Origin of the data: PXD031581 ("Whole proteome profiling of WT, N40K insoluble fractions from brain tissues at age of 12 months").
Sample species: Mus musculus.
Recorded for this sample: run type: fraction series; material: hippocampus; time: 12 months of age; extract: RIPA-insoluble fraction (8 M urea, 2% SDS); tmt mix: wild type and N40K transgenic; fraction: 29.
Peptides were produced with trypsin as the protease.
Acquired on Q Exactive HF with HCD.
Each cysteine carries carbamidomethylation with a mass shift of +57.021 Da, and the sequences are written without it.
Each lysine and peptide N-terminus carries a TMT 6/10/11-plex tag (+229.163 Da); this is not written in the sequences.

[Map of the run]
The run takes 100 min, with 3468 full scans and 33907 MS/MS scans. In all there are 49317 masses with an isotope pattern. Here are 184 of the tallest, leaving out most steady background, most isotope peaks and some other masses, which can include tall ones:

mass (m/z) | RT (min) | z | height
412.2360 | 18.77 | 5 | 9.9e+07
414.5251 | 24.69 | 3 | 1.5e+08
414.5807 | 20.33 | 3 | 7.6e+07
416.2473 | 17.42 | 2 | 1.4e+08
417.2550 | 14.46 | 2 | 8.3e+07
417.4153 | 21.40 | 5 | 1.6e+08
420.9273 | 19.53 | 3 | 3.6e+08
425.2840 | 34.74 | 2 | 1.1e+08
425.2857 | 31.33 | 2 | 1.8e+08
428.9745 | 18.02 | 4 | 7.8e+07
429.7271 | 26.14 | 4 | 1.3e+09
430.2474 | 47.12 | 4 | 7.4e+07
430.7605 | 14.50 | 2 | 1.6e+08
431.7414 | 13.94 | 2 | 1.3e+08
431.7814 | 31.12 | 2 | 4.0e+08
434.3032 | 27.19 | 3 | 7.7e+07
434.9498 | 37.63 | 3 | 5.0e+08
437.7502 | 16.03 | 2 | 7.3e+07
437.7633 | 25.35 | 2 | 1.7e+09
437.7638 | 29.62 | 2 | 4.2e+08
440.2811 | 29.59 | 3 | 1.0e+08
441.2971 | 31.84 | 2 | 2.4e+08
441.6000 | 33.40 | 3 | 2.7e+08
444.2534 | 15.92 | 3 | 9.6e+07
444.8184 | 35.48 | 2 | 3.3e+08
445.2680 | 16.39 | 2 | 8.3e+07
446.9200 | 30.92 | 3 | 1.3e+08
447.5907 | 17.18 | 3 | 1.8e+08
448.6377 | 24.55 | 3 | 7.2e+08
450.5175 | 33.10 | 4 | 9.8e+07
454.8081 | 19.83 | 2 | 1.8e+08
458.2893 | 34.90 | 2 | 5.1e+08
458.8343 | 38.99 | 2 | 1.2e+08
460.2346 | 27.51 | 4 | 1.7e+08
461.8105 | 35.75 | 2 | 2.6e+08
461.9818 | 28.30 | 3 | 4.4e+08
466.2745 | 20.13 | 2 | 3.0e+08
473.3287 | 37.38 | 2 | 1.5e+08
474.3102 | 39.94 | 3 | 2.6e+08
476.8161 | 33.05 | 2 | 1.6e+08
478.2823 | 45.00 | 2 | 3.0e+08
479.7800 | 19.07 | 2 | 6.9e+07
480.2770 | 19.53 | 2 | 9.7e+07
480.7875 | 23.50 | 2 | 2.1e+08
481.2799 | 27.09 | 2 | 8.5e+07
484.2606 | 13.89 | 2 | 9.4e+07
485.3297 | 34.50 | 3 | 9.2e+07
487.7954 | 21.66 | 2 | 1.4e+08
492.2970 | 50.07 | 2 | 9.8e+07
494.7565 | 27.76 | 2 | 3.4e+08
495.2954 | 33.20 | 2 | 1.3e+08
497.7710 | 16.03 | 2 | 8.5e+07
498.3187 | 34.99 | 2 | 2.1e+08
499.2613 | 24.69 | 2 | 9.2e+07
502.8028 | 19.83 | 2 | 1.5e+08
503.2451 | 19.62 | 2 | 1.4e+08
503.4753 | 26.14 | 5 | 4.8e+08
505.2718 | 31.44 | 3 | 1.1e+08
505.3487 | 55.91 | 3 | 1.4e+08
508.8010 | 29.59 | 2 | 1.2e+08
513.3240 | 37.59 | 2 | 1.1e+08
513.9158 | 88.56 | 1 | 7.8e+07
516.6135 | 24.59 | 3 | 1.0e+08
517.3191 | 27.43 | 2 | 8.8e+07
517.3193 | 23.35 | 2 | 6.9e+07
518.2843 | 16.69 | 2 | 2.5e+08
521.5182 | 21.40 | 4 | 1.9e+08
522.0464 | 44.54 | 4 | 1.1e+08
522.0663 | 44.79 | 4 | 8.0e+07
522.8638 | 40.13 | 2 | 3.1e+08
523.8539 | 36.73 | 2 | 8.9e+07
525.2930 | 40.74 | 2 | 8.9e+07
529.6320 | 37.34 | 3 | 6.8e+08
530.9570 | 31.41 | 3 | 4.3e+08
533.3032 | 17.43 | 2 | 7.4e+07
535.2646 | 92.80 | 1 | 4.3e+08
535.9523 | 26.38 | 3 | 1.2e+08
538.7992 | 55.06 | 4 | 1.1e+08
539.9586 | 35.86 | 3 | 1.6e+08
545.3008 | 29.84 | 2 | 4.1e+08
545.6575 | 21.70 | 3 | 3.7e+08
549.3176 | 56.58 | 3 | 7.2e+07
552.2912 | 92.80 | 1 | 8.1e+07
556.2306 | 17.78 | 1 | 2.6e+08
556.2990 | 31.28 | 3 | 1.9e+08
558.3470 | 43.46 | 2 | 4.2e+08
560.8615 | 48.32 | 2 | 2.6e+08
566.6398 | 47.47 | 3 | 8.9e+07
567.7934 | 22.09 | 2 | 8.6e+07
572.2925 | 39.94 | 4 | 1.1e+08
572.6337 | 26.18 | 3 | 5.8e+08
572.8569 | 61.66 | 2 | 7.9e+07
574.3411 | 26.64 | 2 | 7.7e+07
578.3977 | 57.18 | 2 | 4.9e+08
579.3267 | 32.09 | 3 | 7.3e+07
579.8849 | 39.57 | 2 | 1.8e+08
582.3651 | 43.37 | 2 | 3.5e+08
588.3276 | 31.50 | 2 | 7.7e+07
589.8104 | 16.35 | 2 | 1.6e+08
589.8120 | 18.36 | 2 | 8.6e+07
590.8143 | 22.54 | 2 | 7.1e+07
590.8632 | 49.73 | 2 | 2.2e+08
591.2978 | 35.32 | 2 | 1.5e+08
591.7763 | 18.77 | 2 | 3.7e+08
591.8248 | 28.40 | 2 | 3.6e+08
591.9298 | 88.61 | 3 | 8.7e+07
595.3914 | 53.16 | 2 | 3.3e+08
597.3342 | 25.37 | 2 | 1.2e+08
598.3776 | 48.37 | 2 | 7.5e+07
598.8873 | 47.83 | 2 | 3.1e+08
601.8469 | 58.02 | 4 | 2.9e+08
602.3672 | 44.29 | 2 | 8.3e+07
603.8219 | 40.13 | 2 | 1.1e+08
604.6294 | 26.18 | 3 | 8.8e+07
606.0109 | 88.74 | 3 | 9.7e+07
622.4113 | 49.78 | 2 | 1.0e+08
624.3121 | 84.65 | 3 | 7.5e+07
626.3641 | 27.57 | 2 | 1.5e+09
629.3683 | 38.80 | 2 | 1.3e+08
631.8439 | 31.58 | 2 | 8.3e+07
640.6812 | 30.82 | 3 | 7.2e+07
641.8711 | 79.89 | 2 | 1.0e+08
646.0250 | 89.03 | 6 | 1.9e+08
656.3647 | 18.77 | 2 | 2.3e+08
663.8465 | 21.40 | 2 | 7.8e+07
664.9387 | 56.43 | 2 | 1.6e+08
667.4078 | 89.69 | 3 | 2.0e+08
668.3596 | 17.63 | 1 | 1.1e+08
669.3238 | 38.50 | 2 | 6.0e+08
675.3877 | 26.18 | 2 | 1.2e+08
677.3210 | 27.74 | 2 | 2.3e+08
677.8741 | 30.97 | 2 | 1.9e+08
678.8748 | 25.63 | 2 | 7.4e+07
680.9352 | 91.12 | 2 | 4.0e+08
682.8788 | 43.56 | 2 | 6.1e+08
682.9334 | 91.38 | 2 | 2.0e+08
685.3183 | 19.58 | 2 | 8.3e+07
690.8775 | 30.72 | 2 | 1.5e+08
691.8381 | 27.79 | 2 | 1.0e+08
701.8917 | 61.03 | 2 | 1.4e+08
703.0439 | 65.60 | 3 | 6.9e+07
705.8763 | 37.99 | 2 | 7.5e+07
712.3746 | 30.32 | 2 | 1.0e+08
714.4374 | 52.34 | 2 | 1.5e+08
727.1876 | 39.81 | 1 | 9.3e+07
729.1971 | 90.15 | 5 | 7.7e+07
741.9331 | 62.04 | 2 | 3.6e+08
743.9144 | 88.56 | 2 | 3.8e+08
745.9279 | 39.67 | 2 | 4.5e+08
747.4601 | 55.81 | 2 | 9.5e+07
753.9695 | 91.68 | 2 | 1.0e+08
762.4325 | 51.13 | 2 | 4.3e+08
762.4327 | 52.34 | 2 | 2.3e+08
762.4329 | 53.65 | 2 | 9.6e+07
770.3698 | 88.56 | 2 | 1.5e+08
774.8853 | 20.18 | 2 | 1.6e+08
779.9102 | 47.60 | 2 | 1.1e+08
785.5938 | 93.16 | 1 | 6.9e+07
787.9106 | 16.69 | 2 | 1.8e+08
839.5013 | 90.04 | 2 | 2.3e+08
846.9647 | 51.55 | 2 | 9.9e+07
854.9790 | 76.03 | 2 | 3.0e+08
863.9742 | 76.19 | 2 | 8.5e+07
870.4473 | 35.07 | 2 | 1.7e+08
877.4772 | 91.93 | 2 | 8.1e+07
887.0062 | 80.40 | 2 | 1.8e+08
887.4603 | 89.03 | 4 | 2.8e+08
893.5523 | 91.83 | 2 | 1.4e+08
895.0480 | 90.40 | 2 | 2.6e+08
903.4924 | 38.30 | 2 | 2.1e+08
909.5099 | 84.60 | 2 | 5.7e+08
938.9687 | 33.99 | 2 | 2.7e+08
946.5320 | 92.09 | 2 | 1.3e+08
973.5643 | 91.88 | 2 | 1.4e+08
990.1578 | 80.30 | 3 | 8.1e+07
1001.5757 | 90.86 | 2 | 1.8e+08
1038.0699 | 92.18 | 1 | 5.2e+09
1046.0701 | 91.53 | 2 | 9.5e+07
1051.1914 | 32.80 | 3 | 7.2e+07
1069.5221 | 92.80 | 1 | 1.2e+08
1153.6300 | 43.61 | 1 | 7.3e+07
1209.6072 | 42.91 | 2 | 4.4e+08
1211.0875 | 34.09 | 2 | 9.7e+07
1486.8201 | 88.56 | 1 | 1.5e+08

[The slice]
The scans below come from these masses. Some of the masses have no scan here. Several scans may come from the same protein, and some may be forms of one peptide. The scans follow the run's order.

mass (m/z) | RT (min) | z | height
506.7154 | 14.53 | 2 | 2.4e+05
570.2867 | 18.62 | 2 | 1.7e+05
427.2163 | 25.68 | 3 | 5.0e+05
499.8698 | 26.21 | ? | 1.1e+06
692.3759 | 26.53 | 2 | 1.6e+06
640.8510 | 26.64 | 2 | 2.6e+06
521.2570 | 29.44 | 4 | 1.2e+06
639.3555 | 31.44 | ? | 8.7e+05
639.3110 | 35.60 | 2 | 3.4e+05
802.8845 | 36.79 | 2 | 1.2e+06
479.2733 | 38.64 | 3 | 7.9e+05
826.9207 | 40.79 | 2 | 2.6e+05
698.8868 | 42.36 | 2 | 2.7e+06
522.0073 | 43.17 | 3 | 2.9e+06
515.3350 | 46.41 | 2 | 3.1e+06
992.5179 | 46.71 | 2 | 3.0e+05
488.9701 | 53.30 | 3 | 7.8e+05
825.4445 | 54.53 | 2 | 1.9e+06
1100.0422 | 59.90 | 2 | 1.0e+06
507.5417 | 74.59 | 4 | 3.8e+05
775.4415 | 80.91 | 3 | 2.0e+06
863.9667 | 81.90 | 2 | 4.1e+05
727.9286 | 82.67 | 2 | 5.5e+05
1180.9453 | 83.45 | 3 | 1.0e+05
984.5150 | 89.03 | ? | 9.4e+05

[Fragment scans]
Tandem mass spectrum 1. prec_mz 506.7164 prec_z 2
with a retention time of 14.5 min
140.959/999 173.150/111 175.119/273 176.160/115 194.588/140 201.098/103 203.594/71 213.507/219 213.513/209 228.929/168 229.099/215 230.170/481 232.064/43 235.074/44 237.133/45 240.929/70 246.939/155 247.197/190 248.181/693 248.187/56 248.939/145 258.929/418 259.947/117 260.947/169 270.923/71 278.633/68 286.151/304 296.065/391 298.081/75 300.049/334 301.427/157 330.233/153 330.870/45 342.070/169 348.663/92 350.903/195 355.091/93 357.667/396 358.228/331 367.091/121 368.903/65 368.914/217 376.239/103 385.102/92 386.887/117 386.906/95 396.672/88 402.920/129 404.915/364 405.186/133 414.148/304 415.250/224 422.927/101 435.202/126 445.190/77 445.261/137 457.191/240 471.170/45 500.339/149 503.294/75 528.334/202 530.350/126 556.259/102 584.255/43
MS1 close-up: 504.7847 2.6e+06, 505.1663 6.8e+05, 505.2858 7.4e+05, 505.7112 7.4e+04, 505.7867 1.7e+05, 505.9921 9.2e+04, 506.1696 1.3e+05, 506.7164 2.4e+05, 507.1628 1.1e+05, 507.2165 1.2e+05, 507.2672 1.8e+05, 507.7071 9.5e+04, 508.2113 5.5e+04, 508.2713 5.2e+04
Peak labels: nothing assigned
Best candidate: unknown

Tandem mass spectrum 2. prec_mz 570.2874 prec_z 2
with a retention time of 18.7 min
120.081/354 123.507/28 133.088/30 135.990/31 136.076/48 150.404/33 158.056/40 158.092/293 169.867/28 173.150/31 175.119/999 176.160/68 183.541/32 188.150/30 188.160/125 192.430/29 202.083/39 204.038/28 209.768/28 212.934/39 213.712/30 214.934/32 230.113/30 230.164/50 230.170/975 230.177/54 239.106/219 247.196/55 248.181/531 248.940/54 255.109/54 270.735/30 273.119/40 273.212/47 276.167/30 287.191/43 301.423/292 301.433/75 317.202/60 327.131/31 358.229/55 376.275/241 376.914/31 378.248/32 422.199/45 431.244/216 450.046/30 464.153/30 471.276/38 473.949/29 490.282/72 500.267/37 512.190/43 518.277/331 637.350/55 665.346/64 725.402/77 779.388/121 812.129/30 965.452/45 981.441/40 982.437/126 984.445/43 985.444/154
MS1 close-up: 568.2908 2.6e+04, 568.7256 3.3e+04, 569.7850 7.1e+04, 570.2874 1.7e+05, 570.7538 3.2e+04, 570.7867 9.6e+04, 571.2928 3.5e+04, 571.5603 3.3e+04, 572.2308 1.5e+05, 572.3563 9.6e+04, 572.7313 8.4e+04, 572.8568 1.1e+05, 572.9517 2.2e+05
Peak labels: y1 +R 175.12; b1 +S 317.20; b2 +N 431.24; b3 +S 518.28; b4 +F 665.35; b5 +N 779.39; b7 +AD 965.45; y1-NH3 158.09; y2-NH3 273.12; b3-H2O 500.27; a3 490.28; a4 637.35; imm(F) 120.08; whole tag 230.17
Best candidate: SNSFNADR
Estimated confidence: 95%
Lower-ranked matches: none

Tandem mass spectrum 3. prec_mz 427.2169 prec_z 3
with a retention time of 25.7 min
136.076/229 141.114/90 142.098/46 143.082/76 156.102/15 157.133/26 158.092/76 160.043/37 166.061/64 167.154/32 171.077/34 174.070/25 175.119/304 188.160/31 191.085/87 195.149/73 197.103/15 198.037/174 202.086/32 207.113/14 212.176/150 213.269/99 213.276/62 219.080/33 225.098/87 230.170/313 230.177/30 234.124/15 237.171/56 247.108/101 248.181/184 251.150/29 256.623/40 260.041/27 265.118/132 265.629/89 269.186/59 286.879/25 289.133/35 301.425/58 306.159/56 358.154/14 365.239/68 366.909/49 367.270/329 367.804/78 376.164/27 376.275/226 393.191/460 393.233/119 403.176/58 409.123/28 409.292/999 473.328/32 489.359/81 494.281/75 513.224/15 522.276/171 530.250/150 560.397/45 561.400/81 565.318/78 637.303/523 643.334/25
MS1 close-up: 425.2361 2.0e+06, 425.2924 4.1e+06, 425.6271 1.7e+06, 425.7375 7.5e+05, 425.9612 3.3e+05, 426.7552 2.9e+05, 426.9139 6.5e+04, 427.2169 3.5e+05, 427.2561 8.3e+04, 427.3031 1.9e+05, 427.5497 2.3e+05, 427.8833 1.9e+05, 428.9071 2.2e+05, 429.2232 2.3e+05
Peak labels: y1 +R 175.12; y2 +M 306.16; y3 +S 393.19; y4 +H 530.25; y4++ 265.63; y5 +I 643.33; b1 +Y 393.23; b2 +E 522.28; b3 +D 637.30; y1-NH3 158.09; y2-NH3 289.13; y3-NH3 376.16; y4-NH3 513.22; y4-H2O++ 256.62; a1 365.24; a2 494.28; imm(Y) 136.08; whole tag 230.17
Best candidate: YEDIHSMR
Estimated confidence: 99%
Lower-ranked matches: none

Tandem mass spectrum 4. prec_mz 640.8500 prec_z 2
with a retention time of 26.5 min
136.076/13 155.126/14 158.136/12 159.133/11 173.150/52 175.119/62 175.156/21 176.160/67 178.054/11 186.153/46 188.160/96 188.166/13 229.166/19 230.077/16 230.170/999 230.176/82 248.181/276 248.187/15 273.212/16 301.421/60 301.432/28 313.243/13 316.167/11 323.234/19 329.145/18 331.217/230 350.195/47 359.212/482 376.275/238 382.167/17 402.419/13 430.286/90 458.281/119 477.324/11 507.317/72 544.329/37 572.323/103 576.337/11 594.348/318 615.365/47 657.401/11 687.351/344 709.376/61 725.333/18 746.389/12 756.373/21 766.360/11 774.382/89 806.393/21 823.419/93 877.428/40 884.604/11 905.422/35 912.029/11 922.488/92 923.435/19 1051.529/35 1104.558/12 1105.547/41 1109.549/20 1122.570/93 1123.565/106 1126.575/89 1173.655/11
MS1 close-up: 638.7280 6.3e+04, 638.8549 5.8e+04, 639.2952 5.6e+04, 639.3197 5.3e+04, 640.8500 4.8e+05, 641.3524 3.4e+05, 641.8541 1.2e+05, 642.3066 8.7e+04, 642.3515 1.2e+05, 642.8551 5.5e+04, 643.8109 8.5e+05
Peak labels: y1 +K 376.28; y2 +M 507.32; y3 +S 594.35; y4 +D 709.38; y5 +N 823.42; y6 +V 922.49; b1 +E 359.21; b2 +V 458.28; b3 +N 572.32; b4 +D 687.35; b5 +S 774.38; b6 +M 905.42; y3-H2O 576.34; y5-NH3 806.39; b5-H2O 756.37; a1 331.22; a2 430.29; a3 544.33; a5 746.39; a6 877.43; int. ND 230.08; int. VND 329.15; whole tag 230.17
Best candidate: EVNDSMK
Estimated confidence: 99%
Lower-ranked matches: none

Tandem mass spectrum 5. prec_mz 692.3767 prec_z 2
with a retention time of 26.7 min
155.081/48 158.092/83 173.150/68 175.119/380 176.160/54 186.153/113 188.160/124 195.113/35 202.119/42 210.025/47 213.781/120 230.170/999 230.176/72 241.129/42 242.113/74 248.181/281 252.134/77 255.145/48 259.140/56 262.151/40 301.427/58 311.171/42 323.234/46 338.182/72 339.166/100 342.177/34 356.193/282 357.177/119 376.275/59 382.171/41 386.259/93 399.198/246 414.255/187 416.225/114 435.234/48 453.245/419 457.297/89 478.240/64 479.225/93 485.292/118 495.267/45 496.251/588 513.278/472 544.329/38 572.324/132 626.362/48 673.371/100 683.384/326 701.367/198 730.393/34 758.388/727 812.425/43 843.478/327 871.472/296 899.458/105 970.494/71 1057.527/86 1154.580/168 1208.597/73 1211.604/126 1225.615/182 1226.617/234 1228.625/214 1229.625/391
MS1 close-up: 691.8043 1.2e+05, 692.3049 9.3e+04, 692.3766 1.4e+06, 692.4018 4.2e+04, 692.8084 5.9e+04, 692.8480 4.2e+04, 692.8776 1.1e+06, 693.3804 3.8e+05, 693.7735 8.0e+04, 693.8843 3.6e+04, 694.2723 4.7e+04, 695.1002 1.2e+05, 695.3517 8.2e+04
Peak labels: y1 +R 175.12; y2 +S 262.15; y4 +PG 416.23; y5 +P 513.28; y6 +L 626.36; y7 +G 683.38; y8 +E 812.43; y9 +S 899.46; y10 +A 970.49; y11 +S 1057.53; b2 +PS 414.26; b3 +A 485.29; b4 +S 572.32; b5 +E 701.37; b6 +G 758.39; b7 +L 871.47; y1-NH3 158.09; y4-NH3 399.20; y5-H2O 495.27; y5-NH3 496.25; a2 386.26; a3 457.30; a4 544.33; a5 673.37; a6 730.39; a7 843.48; int. PG 155.08; int. PP 195.11; int. PGS 242.11; int. PPG 252.13; int. PPGS 339.17; whole tag 230.17
Best candidate: PSASEGLPPGSR
Estimated confidence: 99%
Lower-ranked matches: none

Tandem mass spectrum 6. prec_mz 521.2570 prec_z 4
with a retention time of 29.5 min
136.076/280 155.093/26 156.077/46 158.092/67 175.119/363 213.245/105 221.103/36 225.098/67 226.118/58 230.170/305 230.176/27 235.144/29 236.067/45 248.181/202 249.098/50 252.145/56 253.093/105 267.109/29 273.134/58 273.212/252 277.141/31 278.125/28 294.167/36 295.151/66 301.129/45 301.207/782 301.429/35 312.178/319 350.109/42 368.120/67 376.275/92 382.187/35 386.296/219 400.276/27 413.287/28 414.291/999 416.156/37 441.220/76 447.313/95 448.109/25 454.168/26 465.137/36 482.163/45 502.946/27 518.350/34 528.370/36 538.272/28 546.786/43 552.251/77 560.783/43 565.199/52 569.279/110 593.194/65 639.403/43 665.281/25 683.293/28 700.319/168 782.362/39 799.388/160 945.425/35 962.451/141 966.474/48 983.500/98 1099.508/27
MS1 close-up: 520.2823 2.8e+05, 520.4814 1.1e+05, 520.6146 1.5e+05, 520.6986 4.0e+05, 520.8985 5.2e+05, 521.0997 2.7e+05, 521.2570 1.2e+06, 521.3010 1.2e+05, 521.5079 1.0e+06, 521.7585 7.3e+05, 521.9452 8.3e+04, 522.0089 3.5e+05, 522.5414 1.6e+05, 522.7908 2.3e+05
Peak labels: y1 +R 175.12; y2 +H 312.18; y3 +E 441.22; y4 +Q 569.28; y5 +M 700.32; y6 +V 799.39; y7 +Y 962.45; y8 +H 1099.51; y10++ +DD 665.28; b1 +A 301.21; b2 +L 414.29; b4 +PQ 639.40; b7 +NDD 983.50; b8++ +H 560.78; y1-NH3 158.09; y2-H2O 294.17; y2-NH3 295.15; y4-NH3 552.25; y5-NH3 683.29; y6-NH3 782.36; y7-NH3 945.43; b7-NH3 966.47; a1 273.21; a2 386.30; int. DH-CO 225.10; int. PQ 226.12; int. EH-H2O 249.10; int. DH 253.09; int. EH 267.11; int. HY-CO 273.13; int. HY 301.13; int. DDH 368.12; int. DHY 416.16; int. NDDH 482.16; imm(Y) 136.08; whole tag 230.17
Best candidate: ALPQNDDHYVMQEHR
Estimated confidence: 99%
Lower-ranked matches: none

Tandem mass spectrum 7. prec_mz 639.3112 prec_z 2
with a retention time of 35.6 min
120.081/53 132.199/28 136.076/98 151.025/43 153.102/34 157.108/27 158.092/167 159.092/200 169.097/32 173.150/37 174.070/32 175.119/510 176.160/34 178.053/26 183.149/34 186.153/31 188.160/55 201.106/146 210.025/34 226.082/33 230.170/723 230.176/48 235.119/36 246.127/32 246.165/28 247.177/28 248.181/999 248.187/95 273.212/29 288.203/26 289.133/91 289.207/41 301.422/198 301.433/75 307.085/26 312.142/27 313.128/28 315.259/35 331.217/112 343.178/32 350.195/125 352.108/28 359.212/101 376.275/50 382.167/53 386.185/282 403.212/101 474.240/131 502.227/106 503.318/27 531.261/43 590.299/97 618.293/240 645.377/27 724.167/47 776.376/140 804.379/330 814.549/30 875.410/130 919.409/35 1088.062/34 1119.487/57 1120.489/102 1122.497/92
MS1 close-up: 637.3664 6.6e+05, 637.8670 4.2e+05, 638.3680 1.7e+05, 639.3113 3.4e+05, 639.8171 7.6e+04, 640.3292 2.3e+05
Peak labels: y1 +R 175.12; y3 +PM 403.21; y8 919.41; b1 +E 359.21; b2 +D 474.24; b3 +G 531.26; b4 +S 618.29; b5 +W 804.38; b6 +A 875.41; y1-H2O 157.11; y1-NH3 158.09; y2-NH3 289.13; y3-NH3 386.19; a1 331.22; a4 590.30; a5 776.38; imm(W) 159.09; whole tag 230.17
Best candidate: EDGSWAPMR
Estimated confidence: 99%
Lower-ranked matches: none

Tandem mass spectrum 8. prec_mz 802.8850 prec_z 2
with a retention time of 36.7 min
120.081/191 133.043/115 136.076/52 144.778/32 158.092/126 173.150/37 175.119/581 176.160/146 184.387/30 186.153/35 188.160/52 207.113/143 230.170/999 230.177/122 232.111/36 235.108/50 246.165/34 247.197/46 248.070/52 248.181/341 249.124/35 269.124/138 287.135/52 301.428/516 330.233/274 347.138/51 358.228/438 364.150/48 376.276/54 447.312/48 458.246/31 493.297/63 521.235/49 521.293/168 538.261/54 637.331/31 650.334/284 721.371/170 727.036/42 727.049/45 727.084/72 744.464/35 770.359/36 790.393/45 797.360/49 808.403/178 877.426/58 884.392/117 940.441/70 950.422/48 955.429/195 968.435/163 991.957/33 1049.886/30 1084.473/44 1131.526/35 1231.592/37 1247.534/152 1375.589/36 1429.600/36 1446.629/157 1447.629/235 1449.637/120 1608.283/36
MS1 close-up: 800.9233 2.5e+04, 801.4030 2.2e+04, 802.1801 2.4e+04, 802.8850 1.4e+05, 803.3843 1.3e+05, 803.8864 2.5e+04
Peak labels: y1 +R 175.12; y4 +SFE 538.26; y5 +V 637.33; y6 +C 797.36; y7 +S 884.39; y8 +A 955.43; y9 +E 1084.47; y10 +Y 1247.53; b1 +Q 358.23; b2 +Y 521.29; b3 +E 650.33; b4 +A 721.37; b5 +S 808.40; b6 +C 968.44; y1-NH3 158.09; y2-NH3 287.14; y4-NH3 521.24; b5-H2O 790.39; b6-H2O 950.42; a1 330.23; a2 493.30; a6 940.44; int. SF-CO 207.11; int. SF 235.11; int. SC 248.07; int. SCV 347.14; int. YEA 364.15; imm(F) 120.08; imm(C(cam)) 133.04; imm(Y) 136.08; whole tag 230.17
Best candidate: QYEASCVSFER
Estimated confidence: 99%
Lower-ranked matches: none

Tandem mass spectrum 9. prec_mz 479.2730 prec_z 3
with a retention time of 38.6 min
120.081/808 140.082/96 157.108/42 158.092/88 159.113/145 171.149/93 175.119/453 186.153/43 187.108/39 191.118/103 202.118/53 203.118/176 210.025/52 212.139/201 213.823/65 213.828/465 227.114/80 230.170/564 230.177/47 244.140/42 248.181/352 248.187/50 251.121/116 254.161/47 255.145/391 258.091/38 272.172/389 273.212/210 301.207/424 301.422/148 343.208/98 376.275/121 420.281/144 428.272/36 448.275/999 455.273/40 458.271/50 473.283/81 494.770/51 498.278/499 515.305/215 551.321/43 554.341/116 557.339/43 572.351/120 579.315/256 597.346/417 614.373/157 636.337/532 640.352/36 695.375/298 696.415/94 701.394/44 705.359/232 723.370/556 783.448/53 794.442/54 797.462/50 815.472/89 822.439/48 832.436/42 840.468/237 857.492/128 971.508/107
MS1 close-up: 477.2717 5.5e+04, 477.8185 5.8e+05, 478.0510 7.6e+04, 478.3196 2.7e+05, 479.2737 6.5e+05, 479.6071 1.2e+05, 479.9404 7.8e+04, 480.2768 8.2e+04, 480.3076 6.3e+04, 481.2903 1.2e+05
Peak labels: y1 +R 175.12; y2 +P 272.17; y3 +R 428.27; y4 +S 515.31; y5 +V 614.37; y8 +GSV 857.49; y9++ +M 494.77; b1 +A 301.21; b2 +F 448.28; b3 +M 579.32; b4 +G 636.34; b5 +S 723.37; b6 +V 822.44; y1-H2O 157.11; y1-NH3 158.09; y2-H2O 254.16; y2-NH3 255.15; y4-NH3 498.28; y5-NH3 597.35; y6-NH3 696.42; y7-NH3 783.45; y8-NH3 840.47; y9-NH3 971.51; b5-H2O 705.36; a1 273.21; a2 420.28; a3 551.32; a5 695.38; a6 794.44; int. SV-CO 159.11; int. SV 187.11; int. SR 244.14; int. VSR 343.21; imm(F) 120.08; whole tag 230.17
Best candidate: AFMGSVVSRPR
Estimated confidence: 99%
Lower-ranked matches: none

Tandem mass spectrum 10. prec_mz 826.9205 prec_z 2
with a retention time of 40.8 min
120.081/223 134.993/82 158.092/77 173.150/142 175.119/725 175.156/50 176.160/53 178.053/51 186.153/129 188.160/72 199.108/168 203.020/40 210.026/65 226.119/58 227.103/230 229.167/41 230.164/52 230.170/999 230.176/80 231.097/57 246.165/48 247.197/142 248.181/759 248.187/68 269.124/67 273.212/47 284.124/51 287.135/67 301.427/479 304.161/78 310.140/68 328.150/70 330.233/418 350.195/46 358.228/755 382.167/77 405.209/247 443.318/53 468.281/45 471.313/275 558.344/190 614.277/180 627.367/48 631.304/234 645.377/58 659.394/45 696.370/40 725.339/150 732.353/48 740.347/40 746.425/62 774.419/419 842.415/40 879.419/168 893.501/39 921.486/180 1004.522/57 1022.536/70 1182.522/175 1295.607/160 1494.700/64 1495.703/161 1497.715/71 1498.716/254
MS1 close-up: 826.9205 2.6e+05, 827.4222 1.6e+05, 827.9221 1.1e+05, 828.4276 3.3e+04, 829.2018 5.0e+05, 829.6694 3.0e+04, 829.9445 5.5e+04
Peak labels: y1 +R 175.12; y2 +E 304.16; y3 +T 405.21; y5 +PE 631.30; y6 +T 732.35; y7 +F 879.42; y10 +SSE 1182.52; y11 +L 1295.61; b1 +Q 358.23; b2 +L 471.31; b3 +S 558.34; b4 +S 645.38; b5 +E 774.42; b6 +F 921.49; b7 +T 1022.54; y1-NH3 158.09; y2-NH3 287.14; y5-NH3 614.28; b4-H2O 627.37; b7-H2O 1004.52; a1 330.23; a2 443.32; a5 746.43; int. TP 199.11; int. PE 227.10; int. ET 231.10; int. TPE-H2O 310.14; int. TPE 328.15; imm(F) 120.08; whole tag 230.17
Best candidate: QLSSEFTPETER
Estimated confidence: 99%
Lower-ranked matches: none

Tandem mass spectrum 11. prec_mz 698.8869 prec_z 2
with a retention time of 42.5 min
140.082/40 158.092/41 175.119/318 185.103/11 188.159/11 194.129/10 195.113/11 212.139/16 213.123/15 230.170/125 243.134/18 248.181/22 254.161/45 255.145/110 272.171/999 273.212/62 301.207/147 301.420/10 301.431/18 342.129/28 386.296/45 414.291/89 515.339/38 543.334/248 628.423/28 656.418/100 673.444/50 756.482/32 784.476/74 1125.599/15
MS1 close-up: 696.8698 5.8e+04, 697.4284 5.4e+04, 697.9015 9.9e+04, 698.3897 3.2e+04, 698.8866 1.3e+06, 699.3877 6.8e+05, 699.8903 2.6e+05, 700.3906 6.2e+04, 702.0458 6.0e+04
Peak labels: y1 +R 175.12; y2 +P 272.17; b1 +A 301.21; b2 +I 414.29; b3 +E 543.33; b4 +L 656.42; b5 +Q 784.48; b8 +PED 1125.60; y1-NH3 158.09; y2-H2O 254.16; y2-NH3 255.15; a1 273.21; a2 386.30; a3 515.34; a4 628.42; a5 756.48; int. IE 243.13; int. PED 342.13; whole tag 230.17
Best candidate: AIELQPEDPR
Estimated confidence: 99%
Lower-ranked matches: none

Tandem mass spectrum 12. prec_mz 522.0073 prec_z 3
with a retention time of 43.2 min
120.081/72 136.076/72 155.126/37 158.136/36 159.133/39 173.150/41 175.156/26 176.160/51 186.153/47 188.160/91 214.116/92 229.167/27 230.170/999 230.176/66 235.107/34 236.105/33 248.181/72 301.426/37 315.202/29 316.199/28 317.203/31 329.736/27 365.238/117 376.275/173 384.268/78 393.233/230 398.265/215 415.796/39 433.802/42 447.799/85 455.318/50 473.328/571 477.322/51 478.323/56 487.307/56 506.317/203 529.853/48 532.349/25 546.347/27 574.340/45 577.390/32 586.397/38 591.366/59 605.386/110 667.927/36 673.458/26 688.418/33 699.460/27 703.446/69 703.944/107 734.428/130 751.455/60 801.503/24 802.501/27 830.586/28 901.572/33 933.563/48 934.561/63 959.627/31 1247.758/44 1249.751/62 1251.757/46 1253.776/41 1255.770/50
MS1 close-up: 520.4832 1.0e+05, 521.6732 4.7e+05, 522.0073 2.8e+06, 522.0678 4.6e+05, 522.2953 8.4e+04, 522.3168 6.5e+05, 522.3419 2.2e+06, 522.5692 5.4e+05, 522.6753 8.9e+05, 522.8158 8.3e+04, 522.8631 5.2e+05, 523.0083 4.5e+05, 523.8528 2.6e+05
Peak labels: y1 +K 376.28; y2 +P 473.33; y3 +K 830.59; y3++ 415.80; y4 +E 959.63; y5++ +V 529.85; y6++ +L 586.40; b1 +Y 393.23; b2 +L 506.32; b3 +V 605.39; b4 +E 734.43; b5++ +K 546.35; y2-H2O 455.32; a1 365.24; a2 478.32; a3 577.39; int. LVEK 699.46; imm(Y) 136.08; whole tag 230.17
Best candidate: YLVEKPK
Estimated confidence: 99%
Lower-ranked matches: none

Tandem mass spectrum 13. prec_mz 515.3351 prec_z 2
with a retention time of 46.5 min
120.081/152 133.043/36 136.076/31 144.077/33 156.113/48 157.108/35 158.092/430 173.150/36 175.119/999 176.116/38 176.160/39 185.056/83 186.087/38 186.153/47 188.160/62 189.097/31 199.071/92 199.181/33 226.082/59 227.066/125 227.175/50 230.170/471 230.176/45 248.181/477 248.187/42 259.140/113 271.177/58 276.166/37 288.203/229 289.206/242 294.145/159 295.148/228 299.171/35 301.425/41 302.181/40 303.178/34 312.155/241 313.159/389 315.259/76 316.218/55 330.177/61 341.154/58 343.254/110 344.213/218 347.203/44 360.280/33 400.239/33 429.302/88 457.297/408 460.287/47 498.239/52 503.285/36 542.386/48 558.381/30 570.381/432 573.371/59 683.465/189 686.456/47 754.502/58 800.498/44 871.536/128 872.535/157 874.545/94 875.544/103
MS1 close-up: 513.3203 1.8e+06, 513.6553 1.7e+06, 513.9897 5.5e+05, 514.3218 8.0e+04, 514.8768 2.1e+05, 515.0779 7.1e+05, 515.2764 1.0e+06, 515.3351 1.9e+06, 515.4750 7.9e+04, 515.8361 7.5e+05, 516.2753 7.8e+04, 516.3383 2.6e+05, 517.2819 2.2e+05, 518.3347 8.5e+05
Peak labels: y1 +R 175.12; y2 +T 276.17; y3 +A 347.20; y4 +L 460.29; y5 +L 573.37; y6 +L 686.46; b1 +N 344.21; b2 +L 457.30; b3 +L 570.38; b4 +L 683.47; b5 +A 754.50; y1-H2O 157.11; y1-NH3 158.09; y2-NH3 259.14; y3-NH3 330.18; a1 316.22; a2 429.30; a3 542.39; int. LL-CO 199.18; int. LL 227.18; whole tag 230.17
Best candidate: NLLLATR
Estimated confidence: 99%
Lower-ranked matches: none

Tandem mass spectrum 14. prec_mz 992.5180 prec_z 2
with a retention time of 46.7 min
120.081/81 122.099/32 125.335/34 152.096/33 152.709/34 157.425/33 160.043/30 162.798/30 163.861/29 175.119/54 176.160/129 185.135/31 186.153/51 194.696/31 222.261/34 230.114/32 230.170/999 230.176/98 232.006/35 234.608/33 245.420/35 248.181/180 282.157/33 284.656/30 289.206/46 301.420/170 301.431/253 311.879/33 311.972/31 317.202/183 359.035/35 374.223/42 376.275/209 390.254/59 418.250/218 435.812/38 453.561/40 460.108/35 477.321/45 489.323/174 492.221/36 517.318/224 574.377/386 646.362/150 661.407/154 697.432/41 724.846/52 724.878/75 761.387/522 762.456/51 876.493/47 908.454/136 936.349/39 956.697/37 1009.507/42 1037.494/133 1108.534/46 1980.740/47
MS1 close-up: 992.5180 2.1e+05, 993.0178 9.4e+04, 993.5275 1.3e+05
Peak labels: y1 +K 376.28; y2 +T 477.32; y3 +P 574.38; y4 +S 661.41; y5 +T 762.46; y6 +N 876.49; b1 +S 317.20; b2 +T 418.25; b3 +V 517.32; b4 +E 646.36; b5 +D 761.39; b6 +F 908.45; b7 +E 1037.49; b8 +A 1108.53; a1 289.21; a2 390.25; a3 489.32; a7 1009.51; imm(F) 120.08; whole tag 230.17
Best candidate: STVEDFEANTSPTK
Estimated confidence: 99%
Lower-ranked matches: none

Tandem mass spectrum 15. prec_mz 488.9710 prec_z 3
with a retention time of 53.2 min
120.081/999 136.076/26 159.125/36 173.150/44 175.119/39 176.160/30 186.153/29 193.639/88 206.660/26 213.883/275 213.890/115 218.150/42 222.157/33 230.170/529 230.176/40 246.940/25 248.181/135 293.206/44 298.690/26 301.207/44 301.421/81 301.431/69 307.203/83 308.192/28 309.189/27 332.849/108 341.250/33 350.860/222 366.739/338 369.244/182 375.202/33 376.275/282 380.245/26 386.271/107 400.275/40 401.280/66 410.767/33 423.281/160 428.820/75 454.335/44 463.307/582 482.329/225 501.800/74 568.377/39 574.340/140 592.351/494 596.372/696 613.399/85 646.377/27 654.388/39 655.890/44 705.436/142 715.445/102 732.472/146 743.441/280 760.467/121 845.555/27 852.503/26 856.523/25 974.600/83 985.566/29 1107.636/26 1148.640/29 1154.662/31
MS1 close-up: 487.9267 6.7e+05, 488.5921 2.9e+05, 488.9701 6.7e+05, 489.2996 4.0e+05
Peak labels: y1 +K 376.28; y2 +S 463.31; y3 +E 592.35; y4 +L 705.44; y5 +F 852.50; b1 +R 386.27; b1++ 193.64; b3 +LN 613.40; b3++ 307.20; b4 +F 760.47; b6++ +LE 501.80; y3-H2O 574.34; b2-NH3 482.33; b3-NH3 596.37; b3-NH3++ 298.69; b4-NH3 743.44; b5-NH3 856.52; b6-NH3 985.57; a4 732.47; int. LNF 375.20; imm(F) 120.08; whole tag 230.17
Best candidate: RLNFLESK
Estimated confidence: 99%
Lower-ranked matches: none

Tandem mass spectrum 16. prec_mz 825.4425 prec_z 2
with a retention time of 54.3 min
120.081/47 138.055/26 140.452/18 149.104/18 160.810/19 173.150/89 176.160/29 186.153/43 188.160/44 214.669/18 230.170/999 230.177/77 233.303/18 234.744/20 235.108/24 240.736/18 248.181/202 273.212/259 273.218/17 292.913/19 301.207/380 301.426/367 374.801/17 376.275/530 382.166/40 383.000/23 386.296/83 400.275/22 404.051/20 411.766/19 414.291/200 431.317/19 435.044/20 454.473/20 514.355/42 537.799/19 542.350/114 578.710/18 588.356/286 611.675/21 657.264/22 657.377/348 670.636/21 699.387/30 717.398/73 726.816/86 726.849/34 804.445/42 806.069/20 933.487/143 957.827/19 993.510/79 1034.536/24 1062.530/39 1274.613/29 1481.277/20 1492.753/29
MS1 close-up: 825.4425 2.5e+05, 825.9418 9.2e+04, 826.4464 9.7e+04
Peak labels: y1 +K 376.28; y3 +PD 588.36; y4 +E 717.40; y6 +FE 993.51; b1 +A 301.21; b2 +L 414.29; b3 +Q 542.35; b4 +D 657.38; b5 +F 804.45; b6 +E 933.49; b7 +E 1062.53; b9 +PD 1274.61; y4-H2O 699.39; a1 273.21; a2 386.30; a3 514.36; a7 1034.54; imm(F) 120.08; whole tag 230.17
Best candidate: ALQDFEEPDK
Estimated confidence: 99%
Lower-ranked matches: none

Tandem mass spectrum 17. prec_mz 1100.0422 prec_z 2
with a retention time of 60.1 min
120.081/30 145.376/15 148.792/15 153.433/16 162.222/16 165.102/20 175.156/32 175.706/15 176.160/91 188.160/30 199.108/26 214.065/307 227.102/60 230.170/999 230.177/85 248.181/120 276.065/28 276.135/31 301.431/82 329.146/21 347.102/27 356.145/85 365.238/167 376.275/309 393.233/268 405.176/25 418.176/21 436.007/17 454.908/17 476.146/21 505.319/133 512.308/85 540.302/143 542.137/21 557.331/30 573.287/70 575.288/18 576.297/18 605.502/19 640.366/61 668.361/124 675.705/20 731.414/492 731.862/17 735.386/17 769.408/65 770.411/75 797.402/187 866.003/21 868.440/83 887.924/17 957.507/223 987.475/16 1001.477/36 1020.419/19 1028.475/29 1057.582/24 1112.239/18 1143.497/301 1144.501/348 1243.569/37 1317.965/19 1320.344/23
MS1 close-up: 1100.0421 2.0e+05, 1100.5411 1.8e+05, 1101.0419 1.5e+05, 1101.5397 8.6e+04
Peak labels: y1 +K 376.28; y2 +E 505.32; y4 +PE 731.41; y6 +PE 957.51; b1 +Y 393.23; b2 +F 540.30; b3 +Q 668.36; b4 +E 797.40; b5 +A 868.44; b6 +C 1028.48; b7 +D 1143.50; a1 365.24; a2 512.31; a3 640.37; a4 769.41; int. PE-CO 199.11; int. PE 227.10; int. CD 276.07; int. FQ 276.14; int. QEA 329.15; int. ACD 347.10; int. EPE 356.15; int. FQE 405.18; int. EACD 476.15; imm(F) 120.08; whole tag 230.17; b7 M+1 1144.50
Best candidate: YFQEACDVPEPEEK
Estimated confidence: 99%
Lower-ranked matches: none

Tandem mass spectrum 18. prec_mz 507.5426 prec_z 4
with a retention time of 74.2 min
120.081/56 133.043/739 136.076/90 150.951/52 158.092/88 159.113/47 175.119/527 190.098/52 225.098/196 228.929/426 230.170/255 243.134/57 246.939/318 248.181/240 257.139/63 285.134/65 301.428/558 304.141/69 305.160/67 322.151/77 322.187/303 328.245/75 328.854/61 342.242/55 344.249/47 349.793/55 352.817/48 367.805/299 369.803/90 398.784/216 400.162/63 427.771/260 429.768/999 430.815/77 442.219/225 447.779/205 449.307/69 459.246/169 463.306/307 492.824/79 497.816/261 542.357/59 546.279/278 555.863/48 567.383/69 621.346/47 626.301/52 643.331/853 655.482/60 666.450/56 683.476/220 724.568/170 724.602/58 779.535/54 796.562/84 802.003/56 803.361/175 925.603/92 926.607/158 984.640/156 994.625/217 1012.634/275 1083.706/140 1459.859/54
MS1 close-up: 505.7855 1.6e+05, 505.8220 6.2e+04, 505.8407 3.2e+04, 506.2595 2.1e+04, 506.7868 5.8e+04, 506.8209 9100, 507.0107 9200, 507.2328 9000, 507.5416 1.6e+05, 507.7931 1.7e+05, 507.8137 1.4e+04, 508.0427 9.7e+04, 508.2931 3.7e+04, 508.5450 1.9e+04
Peak labels: y1 +R 175.12; y2 +F 322.19; y3 +H 459.25; y4 +S 546.28; y5 +P 643.33; y6 +C 803.36; b4 683.48; b4++ 342.24; b5 +I 796.56; b5++ 398.78; b6 +E 925.60; b6++ 463.31; b7 +S 1012.63; y1-NH3 158.09; y2-NH3 305.16; y3-NH3 442.22; y5-NH3 626.30; b3-NH3 567.38; b4-NH3 666.45; b5-NH3 779.54; b7-H2O 994.63; b7-H2O++ 497.82; a4 655.48; a7 984.64; int. SH 225.10; int. IE 243.13; int. HF-CO 257.14; int. HF 285.13; int. PSH-H2O 304.14; int. PSH 322.15; imm(F) 120.08; imm(C(cam)) 133.04; whole tag 230.17
Best candidate: RVVVIESVLCPSHFR
Estimated confidence: 99%
Lower-ranked matches: none

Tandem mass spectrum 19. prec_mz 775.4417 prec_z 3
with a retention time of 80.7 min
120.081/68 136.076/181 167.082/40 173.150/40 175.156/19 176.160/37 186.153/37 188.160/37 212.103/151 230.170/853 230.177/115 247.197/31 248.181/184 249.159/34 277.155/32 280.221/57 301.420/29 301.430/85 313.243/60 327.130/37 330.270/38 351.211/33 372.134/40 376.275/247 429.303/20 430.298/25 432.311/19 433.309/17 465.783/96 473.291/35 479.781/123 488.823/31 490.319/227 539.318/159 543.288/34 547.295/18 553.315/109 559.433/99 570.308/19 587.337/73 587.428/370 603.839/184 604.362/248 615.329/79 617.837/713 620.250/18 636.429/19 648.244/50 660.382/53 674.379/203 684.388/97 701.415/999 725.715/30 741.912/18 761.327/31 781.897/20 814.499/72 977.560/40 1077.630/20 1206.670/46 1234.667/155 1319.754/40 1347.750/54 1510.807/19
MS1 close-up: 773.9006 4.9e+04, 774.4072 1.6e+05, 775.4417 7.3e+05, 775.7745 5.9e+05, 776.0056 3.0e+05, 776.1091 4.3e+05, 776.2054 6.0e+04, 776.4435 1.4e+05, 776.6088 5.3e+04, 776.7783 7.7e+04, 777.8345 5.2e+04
Peak labels: y1 +K 376.28; y2 +N 490.32; y3 +N 604.36; y4 +P 701.42; y4++ 351.21; y5 +I 814.50; y6 +Y 977.56; b1 +K 587.43; b4++ +PNC 479.78; b5++ +F 553.32; b6 +E 1234.67; b6++ 617.84; b7 +L 1347.75; b7++ 674.38; b8 +Y 1510.81; y2-NH3 473.29; y3-NH3 587.34; y4-NH3 684.39; a1 559.43; a6 1206.67; a7 1319.75; int. PN 212.10; int. LY-CO 249.16; int. LY 277.16; int. PNC 372.13; int. PNCFE 648.24; int. PNCFEL 761.33; imm(F) 120.08; imm(Y) 136.08; whole tag 230.17
Best candidate: KPNCFELYIPNNK
Estimated confidence: 99%
Lower-ranked matches: none

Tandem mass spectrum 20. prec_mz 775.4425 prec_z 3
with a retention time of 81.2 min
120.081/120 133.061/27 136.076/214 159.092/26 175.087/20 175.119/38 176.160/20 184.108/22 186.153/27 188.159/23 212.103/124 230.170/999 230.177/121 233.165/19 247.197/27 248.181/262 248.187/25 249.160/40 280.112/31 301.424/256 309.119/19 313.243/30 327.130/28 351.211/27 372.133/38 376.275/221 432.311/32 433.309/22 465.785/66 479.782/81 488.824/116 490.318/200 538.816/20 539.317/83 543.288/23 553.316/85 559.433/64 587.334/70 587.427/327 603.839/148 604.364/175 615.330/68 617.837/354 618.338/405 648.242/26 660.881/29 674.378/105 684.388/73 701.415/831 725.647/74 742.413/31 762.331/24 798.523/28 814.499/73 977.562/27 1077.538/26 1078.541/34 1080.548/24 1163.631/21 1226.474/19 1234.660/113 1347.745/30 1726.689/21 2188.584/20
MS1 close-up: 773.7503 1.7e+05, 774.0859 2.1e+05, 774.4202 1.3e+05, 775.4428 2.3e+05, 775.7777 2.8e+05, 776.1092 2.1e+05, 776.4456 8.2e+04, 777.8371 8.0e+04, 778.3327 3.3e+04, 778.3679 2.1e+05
Same precursor as scan 19. The peaks in common include scan 19's b7++, y1, y2, y3, y4, y4++, y5 and y6.
Peak labels: y1 +K 376.28; y2 +N 490.32; y3 +N 604.36; y4 +P 701.42; y4++ 351.21; y5 +I 814.50; y6 +Y 977.56; b1 +K 587.43; b3 +PN 798.52; b4++ +C 479.78; b5++ +F 553.32; b6 +E 1234.66; b6++ 617.84; b7 +L 1347.75; b7++ 674.38; y3-NH3 587.33; y4-NH3 684.39; a1 559.43; int. PN-CO 184.11; int. PN 212.10; int. PNC 372.13; int. PNCFE 648.24; imm(F) 120.08; imm(Y) 136.08; whole tag 230.17; b6++ M+1 618.34
Best candidate: KPNCFELYIPNNK
Estimated confidence: 99%
Lower-ranked matches: none

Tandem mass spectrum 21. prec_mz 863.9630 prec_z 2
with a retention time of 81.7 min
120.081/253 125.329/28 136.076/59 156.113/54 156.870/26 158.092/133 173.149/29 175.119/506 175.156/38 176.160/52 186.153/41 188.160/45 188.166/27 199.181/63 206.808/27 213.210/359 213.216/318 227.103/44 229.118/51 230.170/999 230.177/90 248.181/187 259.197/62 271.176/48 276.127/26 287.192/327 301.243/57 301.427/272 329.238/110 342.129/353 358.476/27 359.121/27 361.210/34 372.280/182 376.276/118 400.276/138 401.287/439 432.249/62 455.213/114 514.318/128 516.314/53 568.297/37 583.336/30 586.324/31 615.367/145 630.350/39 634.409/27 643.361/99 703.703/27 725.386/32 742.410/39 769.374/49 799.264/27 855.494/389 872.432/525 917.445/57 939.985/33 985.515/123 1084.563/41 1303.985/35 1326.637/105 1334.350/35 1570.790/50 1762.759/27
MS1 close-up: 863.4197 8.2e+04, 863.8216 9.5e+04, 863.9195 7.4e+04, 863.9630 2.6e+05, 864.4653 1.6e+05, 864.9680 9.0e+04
Peak labels: y1 +R 175.12; y3 +LL 401.29; y4 +D 516.31; y6 +PE 742.41; y7 +L 855.49; y10 +GGD 1084.56; b1 +G 287.19; b2 +I 400.28; b3 +N 514.32; b4 +E 643.36; b7 +GGD 872.43; b8 +L 985.52; b11 +PED 1326.64; y1-NH3 158.09; y2-NH3 271.18; y6-NH3 725.39; a1 259.20; a2 372.28; a4 615.37; int. PE 227.10; int. DL 229.12; int. PED 342.13; int. EGGD 359.12; int. DLPE 455.21; int. PEDLL 568.30; whole tag 230.17
Best candidate: GINEGGDLPEDLLR
Estimated confidence: 99%
Lower-ranked matches: none

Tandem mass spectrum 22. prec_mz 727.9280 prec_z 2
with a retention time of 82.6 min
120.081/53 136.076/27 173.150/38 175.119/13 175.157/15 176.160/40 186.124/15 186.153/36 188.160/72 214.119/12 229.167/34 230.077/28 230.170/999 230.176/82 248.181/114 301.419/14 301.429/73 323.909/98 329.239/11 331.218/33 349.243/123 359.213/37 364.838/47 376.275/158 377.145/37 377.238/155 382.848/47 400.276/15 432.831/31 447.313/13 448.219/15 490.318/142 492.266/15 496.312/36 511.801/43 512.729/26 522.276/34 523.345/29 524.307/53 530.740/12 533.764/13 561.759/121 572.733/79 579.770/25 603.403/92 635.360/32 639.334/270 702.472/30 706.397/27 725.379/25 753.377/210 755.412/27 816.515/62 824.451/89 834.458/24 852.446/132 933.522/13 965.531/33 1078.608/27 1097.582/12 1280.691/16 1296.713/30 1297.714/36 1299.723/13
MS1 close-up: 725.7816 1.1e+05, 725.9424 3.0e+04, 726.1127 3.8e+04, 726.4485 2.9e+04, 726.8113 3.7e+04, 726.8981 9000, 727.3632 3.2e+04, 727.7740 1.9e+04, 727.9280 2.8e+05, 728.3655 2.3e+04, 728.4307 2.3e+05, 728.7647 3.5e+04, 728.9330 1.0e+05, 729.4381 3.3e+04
Peak labels: y1 +K 376.28; y2 +N 490.32; y3 +I 603.40; y4 +V 702.47; y5 +N 816.52; y7 +FD 1078.61; b1 +F 377.24; b2 +F 524.31; b3 +D 639.33; b4 +N 753.38; b5 +V 852.45; b6 +I 965.53; a1 349.24; a2 496.31; a4 725.38; a5 824.45; int. FDN 377.15; imm(F) 120.08; whole tag 230.17
Best candidate: FFDNVINK
Estimated confidence: 99%
Lower-ranked matches: none
Apparently also in the isolation window: EYLAQVFK/2 at m/z 728.44, with b2 522.28; y2 523.35; b3 635.36; b4 706.40; b5 834.46; b6 933.52

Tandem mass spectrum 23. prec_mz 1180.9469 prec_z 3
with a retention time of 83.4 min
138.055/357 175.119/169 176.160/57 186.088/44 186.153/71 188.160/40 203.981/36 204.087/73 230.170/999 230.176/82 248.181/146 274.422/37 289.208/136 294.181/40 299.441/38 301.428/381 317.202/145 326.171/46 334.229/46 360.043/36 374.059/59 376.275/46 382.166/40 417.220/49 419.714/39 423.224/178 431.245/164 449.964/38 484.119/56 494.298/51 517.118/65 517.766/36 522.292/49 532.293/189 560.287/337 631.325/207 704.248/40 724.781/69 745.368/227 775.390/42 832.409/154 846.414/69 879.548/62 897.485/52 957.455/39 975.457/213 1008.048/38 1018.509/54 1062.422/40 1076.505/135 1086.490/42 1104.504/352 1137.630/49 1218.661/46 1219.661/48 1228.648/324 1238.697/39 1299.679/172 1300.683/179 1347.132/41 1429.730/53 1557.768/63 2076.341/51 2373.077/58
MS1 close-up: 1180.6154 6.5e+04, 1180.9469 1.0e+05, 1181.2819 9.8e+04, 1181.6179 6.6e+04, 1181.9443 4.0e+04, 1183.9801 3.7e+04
Peak labels: y1 +R 175.12; y4 +GGQ 417.22; y7 +MLN 775.39; y8 +G 832.41; y10 +SV 1018.51; y12 +PI 1228.65; y13 +A 1299.68; y15 +EE 1557.77; y21++ 1218.66; b1 +S 317.20; b2 +N 431.25; b3 +E 560.29; b4 +A 631.33; b5 +N 745.37; b6 +T 846.41; b7 +E 975.46; b8 +E 1104.50; b7-H2O 957.46; b8-H2O 1086.49; a1 289.21; a3 532.29; a8 1076.51; int. AN 186.09; int. PPV 294.18; int. PVE 326.17; int. EPPV 423.22; int. PPVEV 522.29; int. PPVEVK 879.55; whole tag 230.17; y13 M+1 1300.68
Best candidate: SNEANTEEPPVEVKEEAPISVGMLNGGQR picked at isotope +1
Estimated confidence: 99%
Lower-ranked matches: none

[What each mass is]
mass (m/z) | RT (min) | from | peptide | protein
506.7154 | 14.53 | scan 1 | unassigned | -
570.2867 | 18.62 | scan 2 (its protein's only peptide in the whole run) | SNSFNADR | Tasor (rests on one peptide)
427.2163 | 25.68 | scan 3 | YEDIHSMR | Tbc1d8b
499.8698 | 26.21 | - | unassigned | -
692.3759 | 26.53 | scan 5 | PSASEGLPPGSR | Cnp
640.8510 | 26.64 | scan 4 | EVNDSMK | Xpo7
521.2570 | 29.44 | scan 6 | ALPQNDDHYVMQEHR | Tnk2
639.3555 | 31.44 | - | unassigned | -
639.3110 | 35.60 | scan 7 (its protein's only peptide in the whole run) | EDGSWAPMR | Pias1 (rests on one peptide)
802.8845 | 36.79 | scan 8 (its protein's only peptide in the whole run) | QYEASCVSFER | Unc80 (rests on one peptide)
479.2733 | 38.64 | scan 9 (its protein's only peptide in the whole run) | AFMGSVVSRPR | Ofd1 (rests on one peptide)
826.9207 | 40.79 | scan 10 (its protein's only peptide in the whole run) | QLSSEFTPETER | Ppm1m (rests on one peptide)
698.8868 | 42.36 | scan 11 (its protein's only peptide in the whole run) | AIELQPEDPR | Rmdn3 (rests on one peptide)
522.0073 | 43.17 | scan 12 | YLVEKPK | Actr10
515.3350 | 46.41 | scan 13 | NLLLATR | Tnk2
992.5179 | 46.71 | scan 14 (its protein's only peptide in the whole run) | STVEDFEANTSPTK | Fam171b (rests on one peptide)
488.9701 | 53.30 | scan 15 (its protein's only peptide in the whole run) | RLNFLESK | Ampd3 (rests on one peptide)
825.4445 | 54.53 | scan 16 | ALQDFEEPDK | Tnk2
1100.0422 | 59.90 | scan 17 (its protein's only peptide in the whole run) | YFQEACDVPEPEEK | Iqgap2 (rests on one peptide)
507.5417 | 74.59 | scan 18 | RVVVIESVLCPSHFR | Actr10
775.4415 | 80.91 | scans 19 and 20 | KPNCFELYIPNNK | Cyth2
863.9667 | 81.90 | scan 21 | GINEGGDLPEDLLR | Cyth2
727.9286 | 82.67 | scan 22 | FFDNVINK | Tbc1d8b
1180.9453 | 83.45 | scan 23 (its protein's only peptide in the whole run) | SNEANTEEPPVEVKEEAPISVGMLNGGQR picked at isotope +1 | Ddhd2 (rests on one peptide)
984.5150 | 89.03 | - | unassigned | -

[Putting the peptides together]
- Scans 3 and 22: 2 peptides of TBC1 domain family member 8B (Tbc1d8b, A3KGB4). These scans cover residues 708-715 and 757-764 of its 1114 residues.
- Scans 6, 13 and 16: 3 peptides of Activated CDC42 kinase 1 (Tnk2, O54967). These scans cover residues 257-263, 276-290 and 395-404 of its 1055 residues.
- Scans 12 and 18: 2 peptides of Actin-related protein 10 (Actr10, Q9QZB7). These scans cover residues 88-102 and 325-331 of its 417 residues.
- Scans 19, 20 and 21: 2 peptides of Cytohesin-2 (Cyth2, P63034). These scans cover residues 219-232 and 319-331 of its 400 residues.